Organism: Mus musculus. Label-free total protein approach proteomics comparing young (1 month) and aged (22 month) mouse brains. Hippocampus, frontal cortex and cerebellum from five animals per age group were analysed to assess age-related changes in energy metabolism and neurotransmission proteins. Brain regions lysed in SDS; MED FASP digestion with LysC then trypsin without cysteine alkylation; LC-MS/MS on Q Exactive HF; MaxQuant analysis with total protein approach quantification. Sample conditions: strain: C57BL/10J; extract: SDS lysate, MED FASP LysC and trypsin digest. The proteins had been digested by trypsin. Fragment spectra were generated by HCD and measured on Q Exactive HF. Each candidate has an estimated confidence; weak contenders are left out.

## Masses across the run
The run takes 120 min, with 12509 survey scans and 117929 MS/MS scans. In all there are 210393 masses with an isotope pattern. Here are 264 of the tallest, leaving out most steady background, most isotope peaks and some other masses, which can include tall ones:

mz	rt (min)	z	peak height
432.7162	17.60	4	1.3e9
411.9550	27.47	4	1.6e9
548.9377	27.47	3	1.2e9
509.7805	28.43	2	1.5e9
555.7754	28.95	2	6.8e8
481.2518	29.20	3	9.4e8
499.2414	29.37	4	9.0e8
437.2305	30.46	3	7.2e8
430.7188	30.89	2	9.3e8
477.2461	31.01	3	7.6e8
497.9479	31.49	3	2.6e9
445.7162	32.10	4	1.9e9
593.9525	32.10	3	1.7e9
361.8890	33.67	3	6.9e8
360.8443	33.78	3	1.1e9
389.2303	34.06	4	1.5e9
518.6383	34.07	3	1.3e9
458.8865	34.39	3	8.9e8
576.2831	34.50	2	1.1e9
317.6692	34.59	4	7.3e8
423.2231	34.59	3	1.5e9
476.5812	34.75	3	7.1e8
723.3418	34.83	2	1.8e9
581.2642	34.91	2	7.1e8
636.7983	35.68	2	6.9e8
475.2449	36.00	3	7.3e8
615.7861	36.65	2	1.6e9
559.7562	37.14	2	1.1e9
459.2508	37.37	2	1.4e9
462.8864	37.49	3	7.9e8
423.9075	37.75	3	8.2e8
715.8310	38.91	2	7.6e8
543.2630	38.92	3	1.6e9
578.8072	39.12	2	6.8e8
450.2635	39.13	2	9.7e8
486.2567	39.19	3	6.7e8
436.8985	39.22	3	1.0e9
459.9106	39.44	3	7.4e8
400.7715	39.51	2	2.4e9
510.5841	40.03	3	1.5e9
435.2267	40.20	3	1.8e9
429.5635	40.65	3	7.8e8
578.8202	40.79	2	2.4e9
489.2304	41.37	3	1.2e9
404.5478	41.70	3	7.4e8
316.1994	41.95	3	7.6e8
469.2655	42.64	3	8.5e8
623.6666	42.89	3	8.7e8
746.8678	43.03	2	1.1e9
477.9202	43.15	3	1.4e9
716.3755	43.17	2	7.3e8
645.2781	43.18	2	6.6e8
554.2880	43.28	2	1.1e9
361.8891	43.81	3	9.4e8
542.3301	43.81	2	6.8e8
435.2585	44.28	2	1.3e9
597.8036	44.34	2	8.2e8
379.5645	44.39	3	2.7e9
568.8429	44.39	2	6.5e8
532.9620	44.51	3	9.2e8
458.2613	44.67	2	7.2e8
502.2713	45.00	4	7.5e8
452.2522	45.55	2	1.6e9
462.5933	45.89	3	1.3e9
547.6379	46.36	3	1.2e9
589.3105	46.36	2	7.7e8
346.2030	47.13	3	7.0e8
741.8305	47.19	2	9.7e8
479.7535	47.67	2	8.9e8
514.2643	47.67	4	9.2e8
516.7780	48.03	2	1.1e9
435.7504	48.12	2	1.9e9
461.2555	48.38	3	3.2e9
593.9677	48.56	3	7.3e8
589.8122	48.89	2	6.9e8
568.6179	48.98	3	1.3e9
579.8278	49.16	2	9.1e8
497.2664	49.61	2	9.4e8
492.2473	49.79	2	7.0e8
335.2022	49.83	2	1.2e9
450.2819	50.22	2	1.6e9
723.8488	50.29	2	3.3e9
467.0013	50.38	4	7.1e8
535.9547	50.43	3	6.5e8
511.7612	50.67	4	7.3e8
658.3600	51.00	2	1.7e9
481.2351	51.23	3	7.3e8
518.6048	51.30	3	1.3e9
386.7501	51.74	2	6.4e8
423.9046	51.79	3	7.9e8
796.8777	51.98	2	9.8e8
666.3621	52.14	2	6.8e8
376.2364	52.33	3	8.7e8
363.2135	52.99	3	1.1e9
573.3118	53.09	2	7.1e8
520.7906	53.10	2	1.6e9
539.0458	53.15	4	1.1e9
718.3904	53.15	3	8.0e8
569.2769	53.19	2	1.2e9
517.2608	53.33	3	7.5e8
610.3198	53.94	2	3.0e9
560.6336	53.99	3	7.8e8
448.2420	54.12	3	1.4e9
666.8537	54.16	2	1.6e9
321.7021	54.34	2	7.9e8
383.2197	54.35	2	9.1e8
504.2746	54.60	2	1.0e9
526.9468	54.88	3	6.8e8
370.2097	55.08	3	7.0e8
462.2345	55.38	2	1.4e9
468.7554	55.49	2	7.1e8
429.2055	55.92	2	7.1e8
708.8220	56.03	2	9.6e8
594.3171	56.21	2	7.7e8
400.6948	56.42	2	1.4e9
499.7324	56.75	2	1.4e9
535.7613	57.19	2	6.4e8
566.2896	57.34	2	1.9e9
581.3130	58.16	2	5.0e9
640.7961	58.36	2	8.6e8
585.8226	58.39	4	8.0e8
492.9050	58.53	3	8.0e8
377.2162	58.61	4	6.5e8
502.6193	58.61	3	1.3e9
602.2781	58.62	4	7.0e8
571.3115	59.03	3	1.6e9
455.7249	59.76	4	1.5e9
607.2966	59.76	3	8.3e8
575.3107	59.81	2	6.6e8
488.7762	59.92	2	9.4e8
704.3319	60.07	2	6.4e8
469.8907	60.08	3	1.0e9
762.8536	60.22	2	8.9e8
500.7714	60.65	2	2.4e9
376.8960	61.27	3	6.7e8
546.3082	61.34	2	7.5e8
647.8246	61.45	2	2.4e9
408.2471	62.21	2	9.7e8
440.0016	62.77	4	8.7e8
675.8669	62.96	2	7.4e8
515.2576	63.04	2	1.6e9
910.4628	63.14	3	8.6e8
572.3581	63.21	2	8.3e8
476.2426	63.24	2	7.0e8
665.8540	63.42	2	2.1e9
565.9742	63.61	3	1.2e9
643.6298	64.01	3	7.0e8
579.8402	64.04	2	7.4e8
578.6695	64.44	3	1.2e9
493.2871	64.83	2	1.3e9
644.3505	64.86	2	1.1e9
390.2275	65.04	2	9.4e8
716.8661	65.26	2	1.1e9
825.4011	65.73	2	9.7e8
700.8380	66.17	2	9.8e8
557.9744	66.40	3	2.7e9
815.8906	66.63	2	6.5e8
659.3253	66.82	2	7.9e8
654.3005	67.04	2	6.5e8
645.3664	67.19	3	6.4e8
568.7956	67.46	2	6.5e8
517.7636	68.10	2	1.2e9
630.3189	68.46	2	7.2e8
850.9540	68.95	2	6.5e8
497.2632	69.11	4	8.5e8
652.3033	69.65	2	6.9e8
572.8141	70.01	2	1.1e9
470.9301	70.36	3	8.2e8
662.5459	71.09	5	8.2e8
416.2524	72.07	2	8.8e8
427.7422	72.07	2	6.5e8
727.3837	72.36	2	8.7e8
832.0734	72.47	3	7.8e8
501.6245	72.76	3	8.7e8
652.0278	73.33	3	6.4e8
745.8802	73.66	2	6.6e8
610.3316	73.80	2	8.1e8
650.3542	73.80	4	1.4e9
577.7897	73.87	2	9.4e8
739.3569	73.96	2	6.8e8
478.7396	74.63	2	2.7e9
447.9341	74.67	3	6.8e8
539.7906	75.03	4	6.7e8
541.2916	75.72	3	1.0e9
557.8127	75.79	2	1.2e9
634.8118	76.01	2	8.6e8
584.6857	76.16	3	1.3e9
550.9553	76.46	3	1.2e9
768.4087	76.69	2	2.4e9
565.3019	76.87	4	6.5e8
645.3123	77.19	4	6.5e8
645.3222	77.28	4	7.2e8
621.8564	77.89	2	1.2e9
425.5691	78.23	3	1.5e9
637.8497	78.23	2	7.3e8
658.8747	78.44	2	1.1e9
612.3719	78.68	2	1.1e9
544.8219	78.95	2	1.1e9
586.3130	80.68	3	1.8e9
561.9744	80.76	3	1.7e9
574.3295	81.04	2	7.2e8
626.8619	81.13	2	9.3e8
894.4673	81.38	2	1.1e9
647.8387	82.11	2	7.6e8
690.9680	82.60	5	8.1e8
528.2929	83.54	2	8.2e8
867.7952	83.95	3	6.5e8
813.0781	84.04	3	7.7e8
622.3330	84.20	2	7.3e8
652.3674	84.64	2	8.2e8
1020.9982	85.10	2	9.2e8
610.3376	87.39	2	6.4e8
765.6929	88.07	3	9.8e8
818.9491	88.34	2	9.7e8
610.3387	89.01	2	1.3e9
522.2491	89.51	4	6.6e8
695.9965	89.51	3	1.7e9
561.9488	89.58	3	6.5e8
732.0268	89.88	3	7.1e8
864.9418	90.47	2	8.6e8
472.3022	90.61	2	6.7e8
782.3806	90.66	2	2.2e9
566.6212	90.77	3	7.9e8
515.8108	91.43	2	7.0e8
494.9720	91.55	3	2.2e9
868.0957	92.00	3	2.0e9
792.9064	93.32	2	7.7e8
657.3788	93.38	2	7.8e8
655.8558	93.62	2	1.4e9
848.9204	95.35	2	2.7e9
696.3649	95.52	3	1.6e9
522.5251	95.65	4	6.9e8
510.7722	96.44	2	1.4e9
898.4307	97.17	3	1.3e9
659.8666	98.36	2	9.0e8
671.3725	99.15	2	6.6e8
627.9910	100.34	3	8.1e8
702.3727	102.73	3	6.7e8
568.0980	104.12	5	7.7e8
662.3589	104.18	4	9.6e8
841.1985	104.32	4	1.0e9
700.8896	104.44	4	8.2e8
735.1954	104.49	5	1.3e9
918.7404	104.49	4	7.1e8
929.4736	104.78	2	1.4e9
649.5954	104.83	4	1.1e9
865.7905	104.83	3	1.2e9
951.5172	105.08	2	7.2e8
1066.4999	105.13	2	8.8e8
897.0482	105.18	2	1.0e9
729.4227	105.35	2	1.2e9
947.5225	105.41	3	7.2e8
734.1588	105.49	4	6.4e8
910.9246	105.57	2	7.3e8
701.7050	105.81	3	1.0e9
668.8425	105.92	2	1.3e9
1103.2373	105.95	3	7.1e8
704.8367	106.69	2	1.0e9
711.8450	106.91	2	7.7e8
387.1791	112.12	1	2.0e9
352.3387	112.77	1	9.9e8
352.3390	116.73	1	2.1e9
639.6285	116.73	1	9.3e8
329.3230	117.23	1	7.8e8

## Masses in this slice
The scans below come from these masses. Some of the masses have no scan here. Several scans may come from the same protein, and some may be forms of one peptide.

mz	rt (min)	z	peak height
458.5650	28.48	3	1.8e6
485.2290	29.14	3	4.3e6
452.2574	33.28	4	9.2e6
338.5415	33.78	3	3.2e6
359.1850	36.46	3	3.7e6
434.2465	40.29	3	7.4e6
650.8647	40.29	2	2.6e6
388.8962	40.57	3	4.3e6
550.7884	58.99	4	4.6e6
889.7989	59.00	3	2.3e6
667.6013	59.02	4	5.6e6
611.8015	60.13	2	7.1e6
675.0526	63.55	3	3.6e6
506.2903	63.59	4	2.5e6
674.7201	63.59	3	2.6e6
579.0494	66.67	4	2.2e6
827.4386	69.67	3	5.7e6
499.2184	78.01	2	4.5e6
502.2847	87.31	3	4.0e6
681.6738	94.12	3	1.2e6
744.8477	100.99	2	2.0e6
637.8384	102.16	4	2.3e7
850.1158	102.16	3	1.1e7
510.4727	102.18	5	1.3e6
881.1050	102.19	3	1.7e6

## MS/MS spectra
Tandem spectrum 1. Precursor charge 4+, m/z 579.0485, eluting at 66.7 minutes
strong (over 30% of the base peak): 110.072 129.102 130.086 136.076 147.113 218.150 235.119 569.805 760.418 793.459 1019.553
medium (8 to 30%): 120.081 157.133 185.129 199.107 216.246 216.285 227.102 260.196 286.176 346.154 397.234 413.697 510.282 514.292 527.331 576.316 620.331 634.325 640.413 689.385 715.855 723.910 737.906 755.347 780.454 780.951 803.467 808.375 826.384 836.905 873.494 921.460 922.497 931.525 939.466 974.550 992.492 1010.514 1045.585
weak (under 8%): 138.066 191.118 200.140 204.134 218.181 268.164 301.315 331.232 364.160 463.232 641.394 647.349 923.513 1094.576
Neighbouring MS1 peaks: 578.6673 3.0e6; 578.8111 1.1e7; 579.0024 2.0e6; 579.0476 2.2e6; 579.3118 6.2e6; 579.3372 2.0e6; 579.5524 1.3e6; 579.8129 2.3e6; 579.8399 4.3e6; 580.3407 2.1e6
Annotation:
147.113 y1
204.134 y3(2+)
634.325 b10(2+)
715.855 b11(2+)
836.905 b13(2+)
129.102 y1-H2O
130.086 y1-NH3
120.081 b2-NH3(2+)
110.072 imm H
136.076 imm Y
Possible identities:
1) VRTESYRDFIYQNPHIFK | high, 90%
From: Protein arginine N-methyltransferase 3 (Prmt3, Q922H1)
Apparently also in the isolation window: HPEPFFALAK, 2+, precursor 578.81. Ions: y2 218.150, b2 235.119, y3 331.232, b3 364.160, b6 755.347, y7 793.459, b7 826.384, y8 922.497, b8 939.466, b9 1010.514, y9 1019.553

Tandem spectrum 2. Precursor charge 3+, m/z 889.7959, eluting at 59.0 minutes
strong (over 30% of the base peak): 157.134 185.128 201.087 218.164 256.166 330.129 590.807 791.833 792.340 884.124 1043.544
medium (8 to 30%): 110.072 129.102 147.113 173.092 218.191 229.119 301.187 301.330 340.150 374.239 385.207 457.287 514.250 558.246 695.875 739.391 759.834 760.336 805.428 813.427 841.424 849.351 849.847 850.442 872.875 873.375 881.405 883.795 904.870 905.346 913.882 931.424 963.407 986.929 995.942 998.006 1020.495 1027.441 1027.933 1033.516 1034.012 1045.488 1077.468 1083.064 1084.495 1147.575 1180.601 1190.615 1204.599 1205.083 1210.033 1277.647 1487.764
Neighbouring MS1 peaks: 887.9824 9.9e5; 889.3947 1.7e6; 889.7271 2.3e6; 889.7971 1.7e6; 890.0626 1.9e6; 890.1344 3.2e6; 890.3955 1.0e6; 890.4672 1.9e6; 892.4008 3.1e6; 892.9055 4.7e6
Annotation:
147.113 y1
374.239 y3
1043.544 y10
1180.601 y11
590.807 y11(2+)
695.875 y13(2+)
739.391 y14(2+)
850.442 b8
1190.615 b12
1277.647 b13
998.006 b20(2+)
1033.516 b21(2+)
1083.064 b22(2+)
1147.575 b23(2+)
1204.599 b24(2+)
129.102 y1-H2O
883.795 precursor-H2O(3+)
884.124 precursor-NH3(3+)
110.072 imm H
1034.012 b21(2+) iso1
Possible identities:
1) SAFTRTVSPGSVSPIHGQGQAVENLK | high, 90%
From: Intersectin-2 (Itsn2, Q9Z0R6)
Apparently also in the isolation window: ALAEEVEVQDGPNDDGEM(ox)FM(ox)RPGK, 3+, precursor 889.39. Ions: b2 185.128, b3 256.166, y3 301.187, b4 385.207, y4 457.287, b5 514.250, b8 841.424, y9 1084.495

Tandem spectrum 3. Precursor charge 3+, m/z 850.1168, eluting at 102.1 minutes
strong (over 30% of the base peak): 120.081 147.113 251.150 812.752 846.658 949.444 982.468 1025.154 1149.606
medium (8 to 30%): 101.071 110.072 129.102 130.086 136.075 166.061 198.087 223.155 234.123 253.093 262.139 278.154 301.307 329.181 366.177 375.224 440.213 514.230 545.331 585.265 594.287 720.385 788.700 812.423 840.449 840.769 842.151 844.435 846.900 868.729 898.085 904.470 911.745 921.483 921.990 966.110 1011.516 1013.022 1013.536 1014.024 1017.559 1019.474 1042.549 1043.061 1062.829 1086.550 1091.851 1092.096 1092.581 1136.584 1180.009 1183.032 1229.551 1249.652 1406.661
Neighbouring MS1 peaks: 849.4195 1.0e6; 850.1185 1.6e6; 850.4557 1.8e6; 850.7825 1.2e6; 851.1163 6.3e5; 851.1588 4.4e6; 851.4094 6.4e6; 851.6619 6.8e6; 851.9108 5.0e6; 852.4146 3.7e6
Annotation:
147.113 y1
278.154 y2
921.483 y16(2+)
1042.549 y18(2+)
1092.096 y19(2+)
1149.606 y20(2+)
812.423 y21(3+)
251.150 b2
366.177 b3
594.287 b5
844.435 b7
1013.022 b18(2+)
1086.550 b19(2+)
129.102 y1-H2O
130.086 y1-NH3
223.155 a2
101.071 imm Q
110.072 imm H
120.081 imm F
812.752 y21(3+) iso1
921.990 y16(2+) iso1
Possible identities:
1) LHDVELHQVAERVEALGQFVMK | high, 90%
From: Guanine nucleotide-binding protein subunit beta-5 (Gnb5, P62881)

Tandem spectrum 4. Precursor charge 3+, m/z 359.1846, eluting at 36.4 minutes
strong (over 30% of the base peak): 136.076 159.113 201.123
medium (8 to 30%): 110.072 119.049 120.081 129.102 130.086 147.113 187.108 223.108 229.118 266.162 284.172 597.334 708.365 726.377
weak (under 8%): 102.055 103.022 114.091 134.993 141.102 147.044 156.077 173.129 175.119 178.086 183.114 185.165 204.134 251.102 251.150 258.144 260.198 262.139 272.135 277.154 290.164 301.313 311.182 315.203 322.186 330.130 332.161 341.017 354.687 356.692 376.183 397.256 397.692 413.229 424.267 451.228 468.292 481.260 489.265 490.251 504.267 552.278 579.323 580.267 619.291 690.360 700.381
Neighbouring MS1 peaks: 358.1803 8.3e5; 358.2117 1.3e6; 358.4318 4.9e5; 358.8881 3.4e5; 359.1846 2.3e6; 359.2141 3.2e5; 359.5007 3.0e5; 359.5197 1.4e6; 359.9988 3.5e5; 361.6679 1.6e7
Annotation:
147.113 y1
284.172 y2
397.256 y3
468.292 y4
597.334 y5
726.377 y6
413.229 y7(2+)
251.102 b2
129.102 y1-H2O
130.086 y1-NH3
266.162 y2-H2O
579.323 y5-H2O
290.164 y5-H2O(2+)
708.365 y6-H2O
354.687 y6-H2O(2+)
332.161 b3-H2O
223.108 a2
159.113 int. SV-CO
187.108 int. SV
201.123 int. VE-CO
229.118 int. VE
251.150 int. IH
322.186 int. AIH
330.130 int. EEA
451.228 int. EAIH
102.055 imm E
110.072 imm H
136.076 imm Y
Possible identities:
1) YSVEEAIHK | very high, 99%
From: Sorting nexin-10 (Snx10, Q9CWT3)

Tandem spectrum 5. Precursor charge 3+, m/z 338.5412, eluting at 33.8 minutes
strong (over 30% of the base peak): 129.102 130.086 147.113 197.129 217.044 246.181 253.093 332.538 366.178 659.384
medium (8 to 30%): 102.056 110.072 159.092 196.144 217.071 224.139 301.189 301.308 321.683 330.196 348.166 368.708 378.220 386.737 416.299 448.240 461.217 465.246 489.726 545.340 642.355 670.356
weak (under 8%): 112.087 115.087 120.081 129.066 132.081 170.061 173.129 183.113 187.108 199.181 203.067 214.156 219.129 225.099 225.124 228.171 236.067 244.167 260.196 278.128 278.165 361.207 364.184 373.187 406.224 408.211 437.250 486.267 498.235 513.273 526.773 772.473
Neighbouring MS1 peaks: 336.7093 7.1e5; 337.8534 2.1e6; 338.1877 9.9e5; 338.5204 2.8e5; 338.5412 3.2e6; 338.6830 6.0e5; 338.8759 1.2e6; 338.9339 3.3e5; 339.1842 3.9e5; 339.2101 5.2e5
Annotation:
147.113 y1
260.196 y2
416.299 y3
545.340 y4
659.384 y5
330.196 y5(2+)
772.473 y6
386.737 y6(2+)
129.102 y1-H2O
130.086 y1-NH3
642.355 y5-NH3
321.683 y5-NH3(2+)
224.139 b2-H2O
225.124 b2-NH3
368.708 b6-H2O(2+)
214.156 a2
332.538 precursor-H2O(3+)
102.056 imm E
112.087 imm R-NH3
Possible identities:
1) QLLNERIK | very high, 99%
From: Intersectin-2 (Itsn2, Q9Z0R6) (or a close relative)

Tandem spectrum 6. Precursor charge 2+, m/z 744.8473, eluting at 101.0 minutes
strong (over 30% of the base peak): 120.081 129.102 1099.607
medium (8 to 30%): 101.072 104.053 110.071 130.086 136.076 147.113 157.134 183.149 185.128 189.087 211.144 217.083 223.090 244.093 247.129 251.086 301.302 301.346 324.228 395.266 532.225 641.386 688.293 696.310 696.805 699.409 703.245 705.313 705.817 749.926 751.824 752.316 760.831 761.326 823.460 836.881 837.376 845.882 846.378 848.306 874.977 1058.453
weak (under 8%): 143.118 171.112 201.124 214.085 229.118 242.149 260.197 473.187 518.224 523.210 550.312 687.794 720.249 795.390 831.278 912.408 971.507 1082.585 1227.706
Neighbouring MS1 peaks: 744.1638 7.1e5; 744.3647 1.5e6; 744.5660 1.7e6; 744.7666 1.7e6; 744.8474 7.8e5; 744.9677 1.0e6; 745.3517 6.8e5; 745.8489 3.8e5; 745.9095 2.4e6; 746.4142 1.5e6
Annotation:
247.129 y2
641.386 y6
217.083 b2
720.249 b6
848.306 b7
1058.453 b9
229.118 y2-H2O
831.278 b7-NH3
189.087 a2
101.072 imm Q
104.053 imm M
Possible identities:
1) SEEENMQPLLALD | high, 90%
From: Clavesin-2 (Clvs2, Q8BG92)

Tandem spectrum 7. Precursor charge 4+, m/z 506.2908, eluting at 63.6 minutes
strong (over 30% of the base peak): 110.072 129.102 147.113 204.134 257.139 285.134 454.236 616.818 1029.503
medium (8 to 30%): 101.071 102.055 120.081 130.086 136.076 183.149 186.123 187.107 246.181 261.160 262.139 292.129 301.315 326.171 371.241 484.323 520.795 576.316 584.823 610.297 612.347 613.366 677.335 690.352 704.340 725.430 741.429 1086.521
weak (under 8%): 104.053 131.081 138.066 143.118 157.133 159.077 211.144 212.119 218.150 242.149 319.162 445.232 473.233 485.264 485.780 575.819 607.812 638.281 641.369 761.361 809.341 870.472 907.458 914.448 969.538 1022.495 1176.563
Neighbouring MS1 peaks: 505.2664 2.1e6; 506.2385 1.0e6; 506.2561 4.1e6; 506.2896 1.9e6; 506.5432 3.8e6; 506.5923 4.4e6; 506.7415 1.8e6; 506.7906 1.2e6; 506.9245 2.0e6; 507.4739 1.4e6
Annotation:
147.113 y1
218.150 y2
870.472 y8
969.538 y9
520.795 y10(2+)
584.823 y11(2+)
371.241 b3
186.123 b3(2+)
484.323 b4
613.366 b5
741.429 b6
129.102 y1-H2O
130.086 y1-NH3
575.819 y11-H2O(2+)
576.316 y11-NH3(2+)
101.071 imm Q
102.055 imm E
Possible identities:
1) RLTLEQLQAVEARAPQAK | very high, 99%
From: U8 snoRNA-decapping enzyme (Nudt16, Q6P3D0)
Apparently also in the isolation window: HFPLDLRTSMDGK, 3+, precursor 506.26. Ions: y2 204.134, b2 285.134, y3 319.162, b5 610.297, y6 638.281, y9 1022.495

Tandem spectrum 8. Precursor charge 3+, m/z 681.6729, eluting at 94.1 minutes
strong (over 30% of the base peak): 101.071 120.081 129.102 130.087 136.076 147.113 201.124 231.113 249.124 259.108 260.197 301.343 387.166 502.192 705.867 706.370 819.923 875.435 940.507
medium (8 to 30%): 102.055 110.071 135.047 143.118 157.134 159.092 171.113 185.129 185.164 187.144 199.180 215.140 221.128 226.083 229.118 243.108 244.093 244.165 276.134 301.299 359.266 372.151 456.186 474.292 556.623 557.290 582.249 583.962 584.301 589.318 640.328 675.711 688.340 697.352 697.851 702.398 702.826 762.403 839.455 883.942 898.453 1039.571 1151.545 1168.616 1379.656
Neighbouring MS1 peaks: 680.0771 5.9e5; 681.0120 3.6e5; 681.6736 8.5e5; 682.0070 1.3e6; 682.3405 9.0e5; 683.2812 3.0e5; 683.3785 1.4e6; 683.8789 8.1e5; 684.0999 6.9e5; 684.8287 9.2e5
Annotation:
147.113 y1
260.197 y2
359.266 y3
474.292 y4
589.318 y5
702.398 y6
839.455 y7
940.507 y8
1039.571 y9
1168.616 y10
705.867 y12(2+)
762.403 y13(2+)
819.923 y14(2+)
883.942 y15(2+)
129.102 y1-H2O
130.087 y1-NH3
640.328 y11-NH3(2+)
697.352 y12-NH3(2+)
875.435 y15-NH3(2+)
259.108 b2-H2O
387.166 b3-H2O
502.192 b4-H2O
102.055 a1
249.124 a2
201.124 int. VT
229.118 int. DL
243.108 int. NQ
244.093 int. QD
276.134 int. FQ
372.151 int. NQE
101.071 imm Q
110.071 imm H
120.081 imm F
697.851 y12-NH3(2+) iso1
706.370 y12(2+) iso1
Possible identities:
1) EFQDLNQEVTHLDDVLK | very high, 99%
From: Rho family-interacting cell polarization regulator 2 (Ripor2, Q80U16)

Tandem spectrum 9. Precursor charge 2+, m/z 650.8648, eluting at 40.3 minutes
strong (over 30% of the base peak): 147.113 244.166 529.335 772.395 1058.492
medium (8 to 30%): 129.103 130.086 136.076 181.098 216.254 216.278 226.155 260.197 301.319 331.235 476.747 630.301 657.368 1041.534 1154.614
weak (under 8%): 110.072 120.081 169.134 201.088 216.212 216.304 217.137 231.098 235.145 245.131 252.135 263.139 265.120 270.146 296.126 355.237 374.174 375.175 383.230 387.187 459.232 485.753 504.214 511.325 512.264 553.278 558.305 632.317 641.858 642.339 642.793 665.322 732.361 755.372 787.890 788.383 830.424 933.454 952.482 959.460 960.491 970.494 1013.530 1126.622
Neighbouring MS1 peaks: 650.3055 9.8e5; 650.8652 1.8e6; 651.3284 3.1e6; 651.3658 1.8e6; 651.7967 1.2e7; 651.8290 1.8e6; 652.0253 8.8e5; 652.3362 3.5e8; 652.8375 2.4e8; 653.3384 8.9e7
Annotation:
147.113 y1
260.197 y2
331.235 y3
529.335 y5
459.232 b4
558.305 b5
657.368 b6
772.395 b7
970.494 b9
485.753 b9(2+)
1041.534 b10
1154.614 b11
129.103 y1-H2O
130.086 y1-NH3
511.325 y5-H2O
1126.622 y11-H2O
755.372 b7-NH3
952.482 b9-H2O
476.747 b9-H2O(2+)
512.264 b10-H2O(2+)
641.858 precursor-H2O(2+)
252.135 int. PTA-H2O
270.146 int. PTA
383.230 int. PTAL
Possible identities:
1) RSQSVVDPTALK | very high, 99%
From: Clavesin-2 (Clvs2, Q8BG92)

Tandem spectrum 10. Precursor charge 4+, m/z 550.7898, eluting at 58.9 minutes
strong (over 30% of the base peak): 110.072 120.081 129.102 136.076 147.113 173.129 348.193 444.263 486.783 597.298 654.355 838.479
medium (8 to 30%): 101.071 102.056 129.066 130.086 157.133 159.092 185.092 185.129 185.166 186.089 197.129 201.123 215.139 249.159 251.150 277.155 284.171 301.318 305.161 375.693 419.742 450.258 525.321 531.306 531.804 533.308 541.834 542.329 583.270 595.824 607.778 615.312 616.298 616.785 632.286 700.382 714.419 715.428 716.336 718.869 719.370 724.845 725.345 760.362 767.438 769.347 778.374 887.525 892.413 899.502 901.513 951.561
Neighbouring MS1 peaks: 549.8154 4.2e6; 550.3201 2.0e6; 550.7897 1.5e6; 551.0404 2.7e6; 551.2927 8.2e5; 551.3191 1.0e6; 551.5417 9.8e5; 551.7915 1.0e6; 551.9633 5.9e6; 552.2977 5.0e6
Annotation:
147.113 y1
284.171 y2
525.321 y4
654.355 y5
767.438 y6
838.479 y7
419.742 y7(2+)
951.561 y8
615.312 b5
778.374 b6
892.413 b7
129.102 y1-H2O
130.086 y1-NH3
531.306 y9-H2O(2+)
531.804 y9-NH3(2+)
595.824 y10-NH3(2+)
597.298 b5-H2O
760.362 b6-H2O
616.298 b10-H2O(2+)
616.785 b10-NH3(2+)
102.056 a1
215.139 a2
101.071 imm Q
110.072 imm H
136.076 imm Y
Possible identities:
1) ELRESYNTQQLALEQLHK | very high, 99%
From: Intersectin-2 (Itsn2, Q9Z0R6)

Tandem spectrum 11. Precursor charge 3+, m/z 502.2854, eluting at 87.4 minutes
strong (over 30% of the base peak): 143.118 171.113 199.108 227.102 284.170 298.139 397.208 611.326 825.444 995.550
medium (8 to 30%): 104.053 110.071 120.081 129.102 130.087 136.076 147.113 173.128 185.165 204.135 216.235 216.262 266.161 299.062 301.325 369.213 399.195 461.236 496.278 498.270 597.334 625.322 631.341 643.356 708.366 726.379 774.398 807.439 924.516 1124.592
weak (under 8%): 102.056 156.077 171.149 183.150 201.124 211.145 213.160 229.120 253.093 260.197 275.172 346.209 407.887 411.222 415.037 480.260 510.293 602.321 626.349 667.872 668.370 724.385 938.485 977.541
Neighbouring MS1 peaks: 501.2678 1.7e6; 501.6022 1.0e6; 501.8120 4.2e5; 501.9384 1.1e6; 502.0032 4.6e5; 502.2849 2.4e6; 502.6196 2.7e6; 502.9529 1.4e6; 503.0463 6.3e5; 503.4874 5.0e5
Annotation:
147.113 y1
284.170 y2
399.195 y3
498.270 y4
597.334 y5
726.379 y6
825.444 y7
924.516 y8
995.550 y9
1124.592 y10
611.326 y11(2+)
407.887 y11(3+)
667.872 y12(2+)
171.113 b2
510.293 b5
129.102 y1-H2O
130.087 y1-NH3
266.161 y2-H2O
480.260 y4-H2O
708.366 y6-H2O
807.439 y7-H2O
977.541 y9-H2O
602.321 y11-H2O(2+)
143.118 a2
496.278 precursor-H2O(3+)
183.150 int. IP-CO
185.165 int. VI-CO
199.108 int. PE-CO
201.124 int. VE-CO
211.145 int. IP
213.160 int. VI
227.102 int. PE
229.120 int. VE
253.093 int. DH
298.139 int. PEA
397.208 int. PEAV
411.222 int. IPEA
625.322 int. PEAVVE
102.056 imm E
110.071 imm H
668.370 y12(2+) iso1
Possible identities:
1) AVIPEAVVEVVDHK | very high, 99%
From: Protein arginine N-methyltransferase 3 (Prmt3, Q922H1)
Apparently also in the isolation window: EMRILMVGLDAAGK, 3+, precursor 501.94. Ions: y2 204.135, y3 275.172, y4 346.209, y5 461.236, y7 631.341, b5 643.356, b6 774.398

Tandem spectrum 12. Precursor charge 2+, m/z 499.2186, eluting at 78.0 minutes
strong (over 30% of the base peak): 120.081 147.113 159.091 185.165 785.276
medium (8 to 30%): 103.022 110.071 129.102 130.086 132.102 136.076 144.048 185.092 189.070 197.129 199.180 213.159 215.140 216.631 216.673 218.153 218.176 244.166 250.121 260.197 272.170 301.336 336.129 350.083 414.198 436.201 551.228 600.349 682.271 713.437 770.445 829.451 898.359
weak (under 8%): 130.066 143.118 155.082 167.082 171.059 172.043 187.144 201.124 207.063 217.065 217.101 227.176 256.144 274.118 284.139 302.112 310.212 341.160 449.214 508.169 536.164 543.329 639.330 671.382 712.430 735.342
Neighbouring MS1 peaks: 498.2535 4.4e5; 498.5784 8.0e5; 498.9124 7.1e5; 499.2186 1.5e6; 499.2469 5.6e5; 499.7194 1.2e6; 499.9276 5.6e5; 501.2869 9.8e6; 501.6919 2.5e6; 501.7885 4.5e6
Annotation:
147.113 y1
250.121 y2
436.201 y3
551.228 y4
682.271 y5
785.276 y6
898.359 y7
213.159 b2
129.102 y1-H2O
130.086 y1-NH3
185.165 a2
217.101 int. LC
274.118 int. DW-CO
302.112 int. DW
350.083 int. CMD
536.164 int. CMDW
159.091 imm W
Possible identities:
1) VLCMDWCK | very high, 99%
From: Guanine nucleotide-binding protein subunit beta-5 (Gnb5, P62881)

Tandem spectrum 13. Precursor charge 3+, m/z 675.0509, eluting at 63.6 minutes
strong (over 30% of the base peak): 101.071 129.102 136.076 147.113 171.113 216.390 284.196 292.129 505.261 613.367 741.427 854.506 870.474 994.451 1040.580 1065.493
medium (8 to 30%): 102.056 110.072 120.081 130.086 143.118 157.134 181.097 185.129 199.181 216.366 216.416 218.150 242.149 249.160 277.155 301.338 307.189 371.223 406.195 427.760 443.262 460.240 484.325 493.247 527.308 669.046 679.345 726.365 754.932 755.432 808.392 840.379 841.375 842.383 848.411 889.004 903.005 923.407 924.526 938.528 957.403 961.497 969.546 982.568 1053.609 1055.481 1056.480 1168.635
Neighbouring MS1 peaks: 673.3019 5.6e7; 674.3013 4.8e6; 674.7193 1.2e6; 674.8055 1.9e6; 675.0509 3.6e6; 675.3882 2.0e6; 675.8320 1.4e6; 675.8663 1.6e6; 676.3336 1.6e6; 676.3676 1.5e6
Annotation:
147.113 y1
218.150 y2
443.262 y4
870.474 y8
969.546 y9
1040.580 y10
1168.635 y11
484.325 b4
613.367 b5
307.189 b5(2+)
741.427 b6
371.223 b6(2+)
854.506 b7
427.760 b7(2+)
982.568 b8
1053.609 b9
527.308 b9(2+)
754.932 b13(2+)
903.005 b16(2+)
938.528 b17(2+)
129.102 y1-H2O
130.086 y1-NH3
924.526 y17-H2O(2+)
669.046 precursor-NH3(3+)
101.071 imm Q
102.056 imm E
755.432 b13(2+) iso1
Possible identities:
1) RLTLEQLQAVEARAPQAK via the M+1 peak | very high, 99%
From: U8 snoRNA-decapping enzyme (Nudt16, Q6P3D0)

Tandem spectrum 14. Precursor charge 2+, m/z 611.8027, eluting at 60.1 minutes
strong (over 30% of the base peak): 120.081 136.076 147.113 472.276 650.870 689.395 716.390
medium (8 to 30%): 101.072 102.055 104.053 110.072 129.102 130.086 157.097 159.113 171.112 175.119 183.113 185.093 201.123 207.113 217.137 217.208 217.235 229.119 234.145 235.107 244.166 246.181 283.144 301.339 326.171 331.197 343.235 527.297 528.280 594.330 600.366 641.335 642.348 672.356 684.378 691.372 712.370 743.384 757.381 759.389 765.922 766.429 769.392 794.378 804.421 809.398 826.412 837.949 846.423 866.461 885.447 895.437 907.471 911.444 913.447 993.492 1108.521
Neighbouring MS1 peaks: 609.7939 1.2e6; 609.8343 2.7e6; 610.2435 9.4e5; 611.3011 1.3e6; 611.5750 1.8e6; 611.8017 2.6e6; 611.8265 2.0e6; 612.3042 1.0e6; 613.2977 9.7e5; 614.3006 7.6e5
Annotation:
147.113 y1
246.181 y2
343.235 y3
691.372 y6
794.378 y7
907.471 y8
185.093 b2
129.102 y1-H2O
130.086 y1-NH3
157.097 a2
101.072 imm Q
104.053 imm M
136.076 imm Y
Possible identities:
1) SPMLCGQYPVK | high, 95%
From: Nuclear factor of activated T-cells 5 (Nfat5, Q9WV30)
Apparently also in the isolation window: LDFSSAEPEVK, 2+, precursor 611.30. Ions: b2 229.119, y4 472.276, y6 672.356, y7 759.389, y8 846.423, y9 993.492, y10 1108.521

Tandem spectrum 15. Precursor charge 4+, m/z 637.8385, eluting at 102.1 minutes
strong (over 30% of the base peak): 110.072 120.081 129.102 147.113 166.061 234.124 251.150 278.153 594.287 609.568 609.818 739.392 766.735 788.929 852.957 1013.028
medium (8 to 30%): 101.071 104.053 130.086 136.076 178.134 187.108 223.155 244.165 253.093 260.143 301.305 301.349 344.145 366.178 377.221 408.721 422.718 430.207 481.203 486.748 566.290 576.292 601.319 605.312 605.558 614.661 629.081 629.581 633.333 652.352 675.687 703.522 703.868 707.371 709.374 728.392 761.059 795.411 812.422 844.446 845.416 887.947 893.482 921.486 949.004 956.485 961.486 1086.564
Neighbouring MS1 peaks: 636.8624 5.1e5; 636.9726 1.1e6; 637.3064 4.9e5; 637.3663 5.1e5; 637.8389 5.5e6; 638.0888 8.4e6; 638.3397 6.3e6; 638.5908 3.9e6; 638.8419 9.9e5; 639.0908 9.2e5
Same neutral mass as scan 3, at another charge and at about the same time. Recurring here: that scan's b3, b5, b18(2+), b19(2+), y1, y2, y16(2+) and y21(3+).
Annotation:
147.113 y1
278.153 y2
377.221 y3
652.352 y5
709.374 y6
739.392 y13(2+)
788.929 y14(2+)
852.957 y15(2+)
921.486 y16(2+)
614.661 y16(3+)
728.392 y19(3+)
766.735 y20(3+)
812.422 y21(3+)
609.568 y21(4+)
251.150 b2
366.178 b3
594.287 b5
707.371 b6
422.718 b7(2+)
486.748 b8(2+)
949.004 b17(2+)
1013.028 b18(2+)
675.687 b18(3+)
1086.564 b19(2+)
129.102 y1-H2O
130.086 y1-NH3
260.143 y2-H2O
223.155 a2
566.290 a5
633.333 precursor-H2O(4+)
253.093 int. HD
344.145 int. DVE
481.203 int. HDVE
101.071 imm Q
104.053 imm M
110.072 imm H
120.081 imm F
609.818 y21(4+) iso1
Possible identities:
1) LHDVELHQVAERVEALGQFVMK | very high, 99%
From: Guanine nucleotide-binding protein subunit beta-5 (Gnb5, P62881)

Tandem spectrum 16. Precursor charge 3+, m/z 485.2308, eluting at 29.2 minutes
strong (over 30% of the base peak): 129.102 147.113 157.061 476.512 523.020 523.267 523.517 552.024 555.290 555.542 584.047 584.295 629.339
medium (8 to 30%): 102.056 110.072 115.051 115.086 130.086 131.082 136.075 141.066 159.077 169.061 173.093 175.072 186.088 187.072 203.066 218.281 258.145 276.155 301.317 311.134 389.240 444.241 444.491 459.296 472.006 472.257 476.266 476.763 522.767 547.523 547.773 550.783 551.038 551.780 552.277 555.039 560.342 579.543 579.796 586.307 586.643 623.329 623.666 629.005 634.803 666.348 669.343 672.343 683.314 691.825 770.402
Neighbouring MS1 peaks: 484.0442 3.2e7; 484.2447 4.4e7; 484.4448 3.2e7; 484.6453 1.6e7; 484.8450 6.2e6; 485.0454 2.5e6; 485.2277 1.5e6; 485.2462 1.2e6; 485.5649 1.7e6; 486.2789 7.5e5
Annotation:
147.113 y1
276.155 y2
389.240 y3
634.803 y10(2+)
691.825 y11(2+)
186.088 b2
129.102 y1-H2O
130.086 y1-NH3
258.145 y2-H2O
683.314 y11-NH3(2+)
169.061 b2-NH3
102.056 imm E
136.075 imm Y
Possible identities:
1) ANYERGNMELEK | high, 90%
From: Intersectin-2 (Itsn2, Q9Z0R6)

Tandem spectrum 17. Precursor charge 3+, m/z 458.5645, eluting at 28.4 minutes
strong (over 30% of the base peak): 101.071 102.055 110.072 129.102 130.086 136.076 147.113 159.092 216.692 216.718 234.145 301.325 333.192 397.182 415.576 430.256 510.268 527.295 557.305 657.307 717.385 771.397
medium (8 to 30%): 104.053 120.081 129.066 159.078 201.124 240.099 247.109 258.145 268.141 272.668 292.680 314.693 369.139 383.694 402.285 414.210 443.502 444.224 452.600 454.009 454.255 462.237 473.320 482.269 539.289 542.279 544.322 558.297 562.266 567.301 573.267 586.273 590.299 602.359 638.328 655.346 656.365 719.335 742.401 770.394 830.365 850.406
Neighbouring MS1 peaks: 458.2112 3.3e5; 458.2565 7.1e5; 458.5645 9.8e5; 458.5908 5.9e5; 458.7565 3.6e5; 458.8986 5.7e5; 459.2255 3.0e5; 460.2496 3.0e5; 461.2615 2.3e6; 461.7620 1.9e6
Annotation:
147.113 y1
333.192 y2
462.237 y3
590.299 y4
719.335 y5
414.210 b3
527.295 b4
655.346 b5
129.102 y1-H2O
130.086 y1-NH3
444.224 y3-H2O
573.267 y4-NH3
830.365 y6-NH3
268.141 b2-NH3
397.182 b3-NH3
510.268 b4-NH3
638.328 b5-NH3
383.694 b6-H2O(2+)
101.071 a1
102.055 imm E
159.092 imm W
Possible identities:
1) QRELQEQEWK | very high, 99%
From: Intersectin-2 (Itsn2, Q9Z0R6)
Apparently also in the isolation window: GERLTVDEAVRK, 3+, precursor 458.26. Ions: y3 402.285, y4 473.320, b5 557.305, y5 602.359, y6 717.385, b7 771.397

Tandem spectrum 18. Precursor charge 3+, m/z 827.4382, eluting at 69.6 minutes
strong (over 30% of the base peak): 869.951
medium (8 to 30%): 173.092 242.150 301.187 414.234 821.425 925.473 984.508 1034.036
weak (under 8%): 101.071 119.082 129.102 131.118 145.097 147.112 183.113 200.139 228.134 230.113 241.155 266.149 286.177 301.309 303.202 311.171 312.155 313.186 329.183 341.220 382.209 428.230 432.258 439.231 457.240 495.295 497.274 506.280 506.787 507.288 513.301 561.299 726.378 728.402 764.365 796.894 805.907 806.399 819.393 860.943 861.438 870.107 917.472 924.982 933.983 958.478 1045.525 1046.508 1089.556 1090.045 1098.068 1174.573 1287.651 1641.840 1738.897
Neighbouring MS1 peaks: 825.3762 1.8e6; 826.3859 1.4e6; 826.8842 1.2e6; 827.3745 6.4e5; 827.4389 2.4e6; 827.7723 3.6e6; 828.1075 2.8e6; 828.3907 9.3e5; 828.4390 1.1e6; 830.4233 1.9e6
Annotation: -
Possible identities: none found

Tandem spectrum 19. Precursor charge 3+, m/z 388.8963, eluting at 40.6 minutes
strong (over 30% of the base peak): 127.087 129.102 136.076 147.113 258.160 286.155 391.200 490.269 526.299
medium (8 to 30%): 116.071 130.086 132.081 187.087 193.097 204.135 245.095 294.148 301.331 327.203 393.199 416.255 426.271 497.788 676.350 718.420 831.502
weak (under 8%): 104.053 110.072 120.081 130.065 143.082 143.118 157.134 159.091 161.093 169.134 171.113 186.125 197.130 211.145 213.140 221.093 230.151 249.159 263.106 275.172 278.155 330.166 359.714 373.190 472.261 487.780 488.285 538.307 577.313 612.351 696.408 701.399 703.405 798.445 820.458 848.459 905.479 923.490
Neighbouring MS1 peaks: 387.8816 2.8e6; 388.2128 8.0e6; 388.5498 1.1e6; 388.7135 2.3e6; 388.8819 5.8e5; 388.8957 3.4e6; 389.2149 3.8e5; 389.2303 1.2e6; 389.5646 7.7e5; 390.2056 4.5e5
Annotation:
147.113 y1
204.135 y2
275.172 y3
718.420 y7
359.714 y7(2+)
831.502 y8
416.255 y8(2+)
497.788 y9(2+)
526.299 y10(2+)
171.113 b2
129.102 y1-H2O
130.086 y1-NH3
186.125 y2-H2O
701.399 y7-NH3
143.118 a2
136.076 imm Y
Possible identities:
1) LGYISRVTAGK | very high, 99%
From: Alsin (Als2, Q920R0)

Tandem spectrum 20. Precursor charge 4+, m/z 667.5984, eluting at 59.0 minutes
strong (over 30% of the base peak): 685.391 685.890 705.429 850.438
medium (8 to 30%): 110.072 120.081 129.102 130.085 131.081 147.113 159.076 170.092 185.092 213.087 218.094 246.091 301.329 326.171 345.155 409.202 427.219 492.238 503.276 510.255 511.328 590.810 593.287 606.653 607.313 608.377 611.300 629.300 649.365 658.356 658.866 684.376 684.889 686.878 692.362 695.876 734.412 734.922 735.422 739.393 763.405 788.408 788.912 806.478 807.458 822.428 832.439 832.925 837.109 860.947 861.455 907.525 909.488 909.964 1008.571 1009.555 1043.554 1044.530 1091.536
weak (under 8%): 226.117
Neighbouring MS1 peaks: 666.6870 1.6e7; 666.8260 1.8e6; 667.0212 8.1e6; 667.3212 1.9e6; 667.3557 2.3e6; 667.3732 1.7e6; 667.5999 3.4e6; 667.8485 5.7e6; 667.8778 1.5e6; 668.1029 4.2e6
Same neutral mass as scan 2, at another charge and at about the same time. Shared peaks include that scan's b8, y1, y10, y11(2+), y13(2+) and y14(2+).
Annotation:
147.113 y1
503.276 y4
1043.554 y10
590.810 y11(2+)
695.876 y13(2+)
739.393 y14(2+)
788.912 y15(2+)
832.439 y16(2+)
860.947 y17(2+)
909.488 y18(2+)
606.653 y18(3+)
837.109 y24(3+)
159.076 b2
763.405 b7
850.438 b8
1091.536 b11
129.102 y1-H2O
130.085 y1-NH3
686.878 y13-H2O(2+)
1044.530 y21-NH3(2+)
832.925 b17-NH3(2+)
131.081 a2
110.072 imm H
120.081 imm F
861.455 y17(2+) iso1
Possible identities:
1) SAFTRTVSPGSVSPIHGQGQAVENLK | high, 90%
From: Intersectin-2 (Itsn2, Q9Z0R6)
Apparently also in the isolation window: DPLTTTPPPPVAK, 2+, precursor 667.37. Ions: b2 213.087, b3 326.171, b4 427.219, y6 608.377, y7 705.429, y8 806.478, y9 907.525, y10 1008.571

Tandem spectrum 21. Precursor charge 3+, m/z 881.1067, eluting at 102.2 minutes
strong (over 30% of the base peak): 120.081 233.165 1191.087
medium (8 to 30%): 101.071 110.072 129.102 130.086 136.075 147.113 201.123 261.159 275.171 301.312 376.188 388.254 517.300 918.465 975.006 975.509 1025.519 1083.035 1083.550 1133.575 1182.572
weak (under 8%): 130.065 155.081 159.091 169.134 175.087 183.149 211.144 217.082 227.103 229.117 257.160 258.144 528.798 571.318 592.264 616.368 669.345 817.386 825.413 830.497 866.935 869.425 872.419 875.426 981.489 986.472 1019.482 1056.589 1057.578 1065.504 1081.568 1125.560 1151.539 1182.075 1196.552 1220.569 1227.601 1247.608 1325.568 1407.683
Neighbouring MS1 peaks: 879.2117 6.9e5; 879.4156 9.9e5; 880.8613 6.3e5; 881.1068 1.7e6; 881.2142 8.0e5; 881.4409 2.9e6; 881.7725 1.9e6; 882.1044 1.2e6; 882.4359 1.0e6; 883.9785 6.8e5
Annotation:
147.113 y1
275.171 y2
388.254 y3
517.300 y4
616.368 y5
830.497 y7
1056.589 y9
528.798 y9(2+)
918.465 y15(2+)
975.006 y16(2+)
1025.519 y17(2+)
1083.035 y18(2+)
1133.575 y19(2+)
1191.087 y20(2+)
1247.608 y21(2+)
261.159 b2
376.188 b3
592.264 b5
129.102 y1-H2O
130.086 y1-NH3
257.160 y2-H2O
258.144 y2-NH3
1182.075 y20-H2O(2+)
1182.572 y20-NH3(2+)
233.165 a2
875.426 precursor-NH3(3+)
201.123 int. LD-CO
217.082 int. DT
227.103 int. EP
229.117 int. LD
669.345 int. PETLVE
101.071 imm Q
120.081 imm F
136.075 imm Y
975.509 y16(2+) iso1
Possible identities:
1) FLDTDTICYRVEEPETLVELQK | very high, 99%
From: ATP synthase mitochondrial F1 complex assembly factor 2 (Atpaf2, Q91YY4)

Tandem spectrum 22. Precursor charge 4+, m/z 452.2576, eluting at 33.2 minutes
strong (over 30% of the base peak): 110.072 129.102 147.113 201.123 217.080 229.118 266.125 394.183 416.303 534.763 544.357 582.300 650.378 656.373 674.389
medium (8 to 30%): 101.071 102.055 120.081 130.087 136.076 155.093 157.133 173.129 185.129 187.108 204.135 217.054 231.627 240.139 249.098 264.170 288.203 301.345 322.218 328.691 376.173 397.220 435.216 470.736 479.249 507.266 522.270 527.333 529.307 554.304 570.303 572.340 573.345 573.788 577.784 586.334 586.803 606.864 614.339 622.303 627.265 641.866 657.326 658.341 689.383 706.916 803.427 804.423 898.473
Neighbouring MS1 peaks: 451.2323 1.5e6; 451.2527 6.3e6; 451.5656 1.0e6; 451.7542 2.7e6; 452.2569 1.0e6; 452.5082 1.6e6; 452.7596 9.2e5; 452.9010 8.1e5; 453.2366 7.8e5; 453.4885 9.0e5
Annotation:
147.113 y1
416.303 y3
544.357 y4
322.218 y5(2+)
606.864 y10(2+)
650.378 y11(2+)
706.916 y12(2+)
266.125 b2
394.183 b3
507.266 b4
582.300 b10(2+)
129.102 y1-H2O
130.087 y1-NH3
527.333 y4-NH3
264.170 y4-NH3(2+)
641.866 y11-NH3(2+)
249.098 b2-NH3
376.173 b3-H2O
573.788 b10-NH3(2+)
173.129 int. IS-CO
201.123 int. IS
101.071 imm Q
110.072 imm H
Possible identities:
1) HQQISGRLQDVQIRK | very high, 99%
From: Intersectin-2 (Itsn2, Q9Z0R6)

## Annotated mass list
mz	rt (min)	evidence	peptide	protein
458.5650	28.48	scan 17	QRELQEQEWK	Itsn2
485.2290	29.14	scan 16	ANYERGNMELEK	Itsn2
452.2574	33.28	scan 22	HQQISGRLQDVQIRK	Itsn2
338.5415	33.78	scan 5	QLLNERIK	Itsn2 (or a close relative)
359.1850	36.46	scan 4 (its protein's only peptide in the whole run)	YSVEEAIHK	Snx10 (rests on one peptide)
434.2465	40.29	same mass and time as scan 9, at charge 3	RSQSVVDPTALK	Clvs2
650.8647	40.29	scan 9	RSQSVVDPTALK	Clvs2
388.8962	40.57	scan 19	LGYISRVTAGK	Als2
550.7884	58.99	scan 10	ELRESYNTQQLALEQLHK	Itsn2
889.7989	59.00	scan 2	SAFTRTVSPGSVSPIHGQGQAVENLK	Itsn2
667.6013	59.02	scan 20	SAFTRTVSPGSVSPIHGQGQAVENLK	Itsn2
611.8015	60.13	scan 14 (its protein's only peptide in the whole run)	SPMLCGQYPVK	Nfat5 (rests on one peptide)
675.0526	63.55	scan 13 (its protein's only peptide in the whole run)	RLTLEQLQAVEARAPQAK via the M+1 peak	Nudt16 (rests on one peptide)
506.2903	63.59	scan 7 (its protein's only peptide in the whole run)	RLTLEQLQAVEARAPQAK	Nudt16 (rests on one peptide)
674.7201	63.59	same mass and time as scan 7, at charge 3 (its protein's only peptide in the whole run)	RLTLEQLQAVEARAPQAK	Nudt16 (rests on one peptide)
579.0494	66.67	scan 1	VRTESYRDFIYQNPHIFK	Prmt3
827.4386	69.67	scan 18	unknown	-
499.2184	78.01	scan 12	VLCMDWCK	Gnb5
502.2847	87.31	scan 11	AVIPEAVVEVVDHK	Prmt3
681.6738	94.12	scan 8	EFQDLNQEVTHLDDVLK	Ripor2
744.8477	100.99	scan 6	SEEENMQPLLALD	Clvs2
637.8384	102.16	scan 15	LHDVELHQVAERVEALGQFVMK	Gnb5
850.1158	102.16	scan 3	LHDVELHQVAERVEALGQFVMK	Gnb5
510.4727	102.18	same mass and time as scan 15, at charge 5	LHDVELHQVAERVEALGQFVMK	Gnb5
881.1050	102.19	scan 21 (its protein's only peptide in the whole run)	FLDTDTICYRVEEPETLVELQK	Atpaf2 (rests on one peptide)

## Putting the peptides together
- Scans 1 and 11: 2 peptides of Protein arginine N-methyltransferase 3 (Prmt3, Q922H1). These scans cover residues 235-252 and 394-407 of its 528 residues.
- Scans 2, 5, 10, 16, 17, 20 and 22: 6 peptides of Intersectin-2 (Itsn2, Q9Z0R6). These scans cover residues 370-381, 409-418, 503-517, 560-567, 623-640 and 831-856 of its 1659 residues. 1 of the peptides could also come from a close relative.
- Scans 3, 12 and 15: 2 peptides of Guanine nucleotide-binding protein subunit beta-5 (Gnb5, P62881). These scans cover residues 75-96 and 108-115 of its 395 residues.
- Scans 6 and 9: 2 peptides of Clavesin-2 (Clvs2, Q8BG92). These scans cover residues 299-310 and 315-327 of its 327 residues.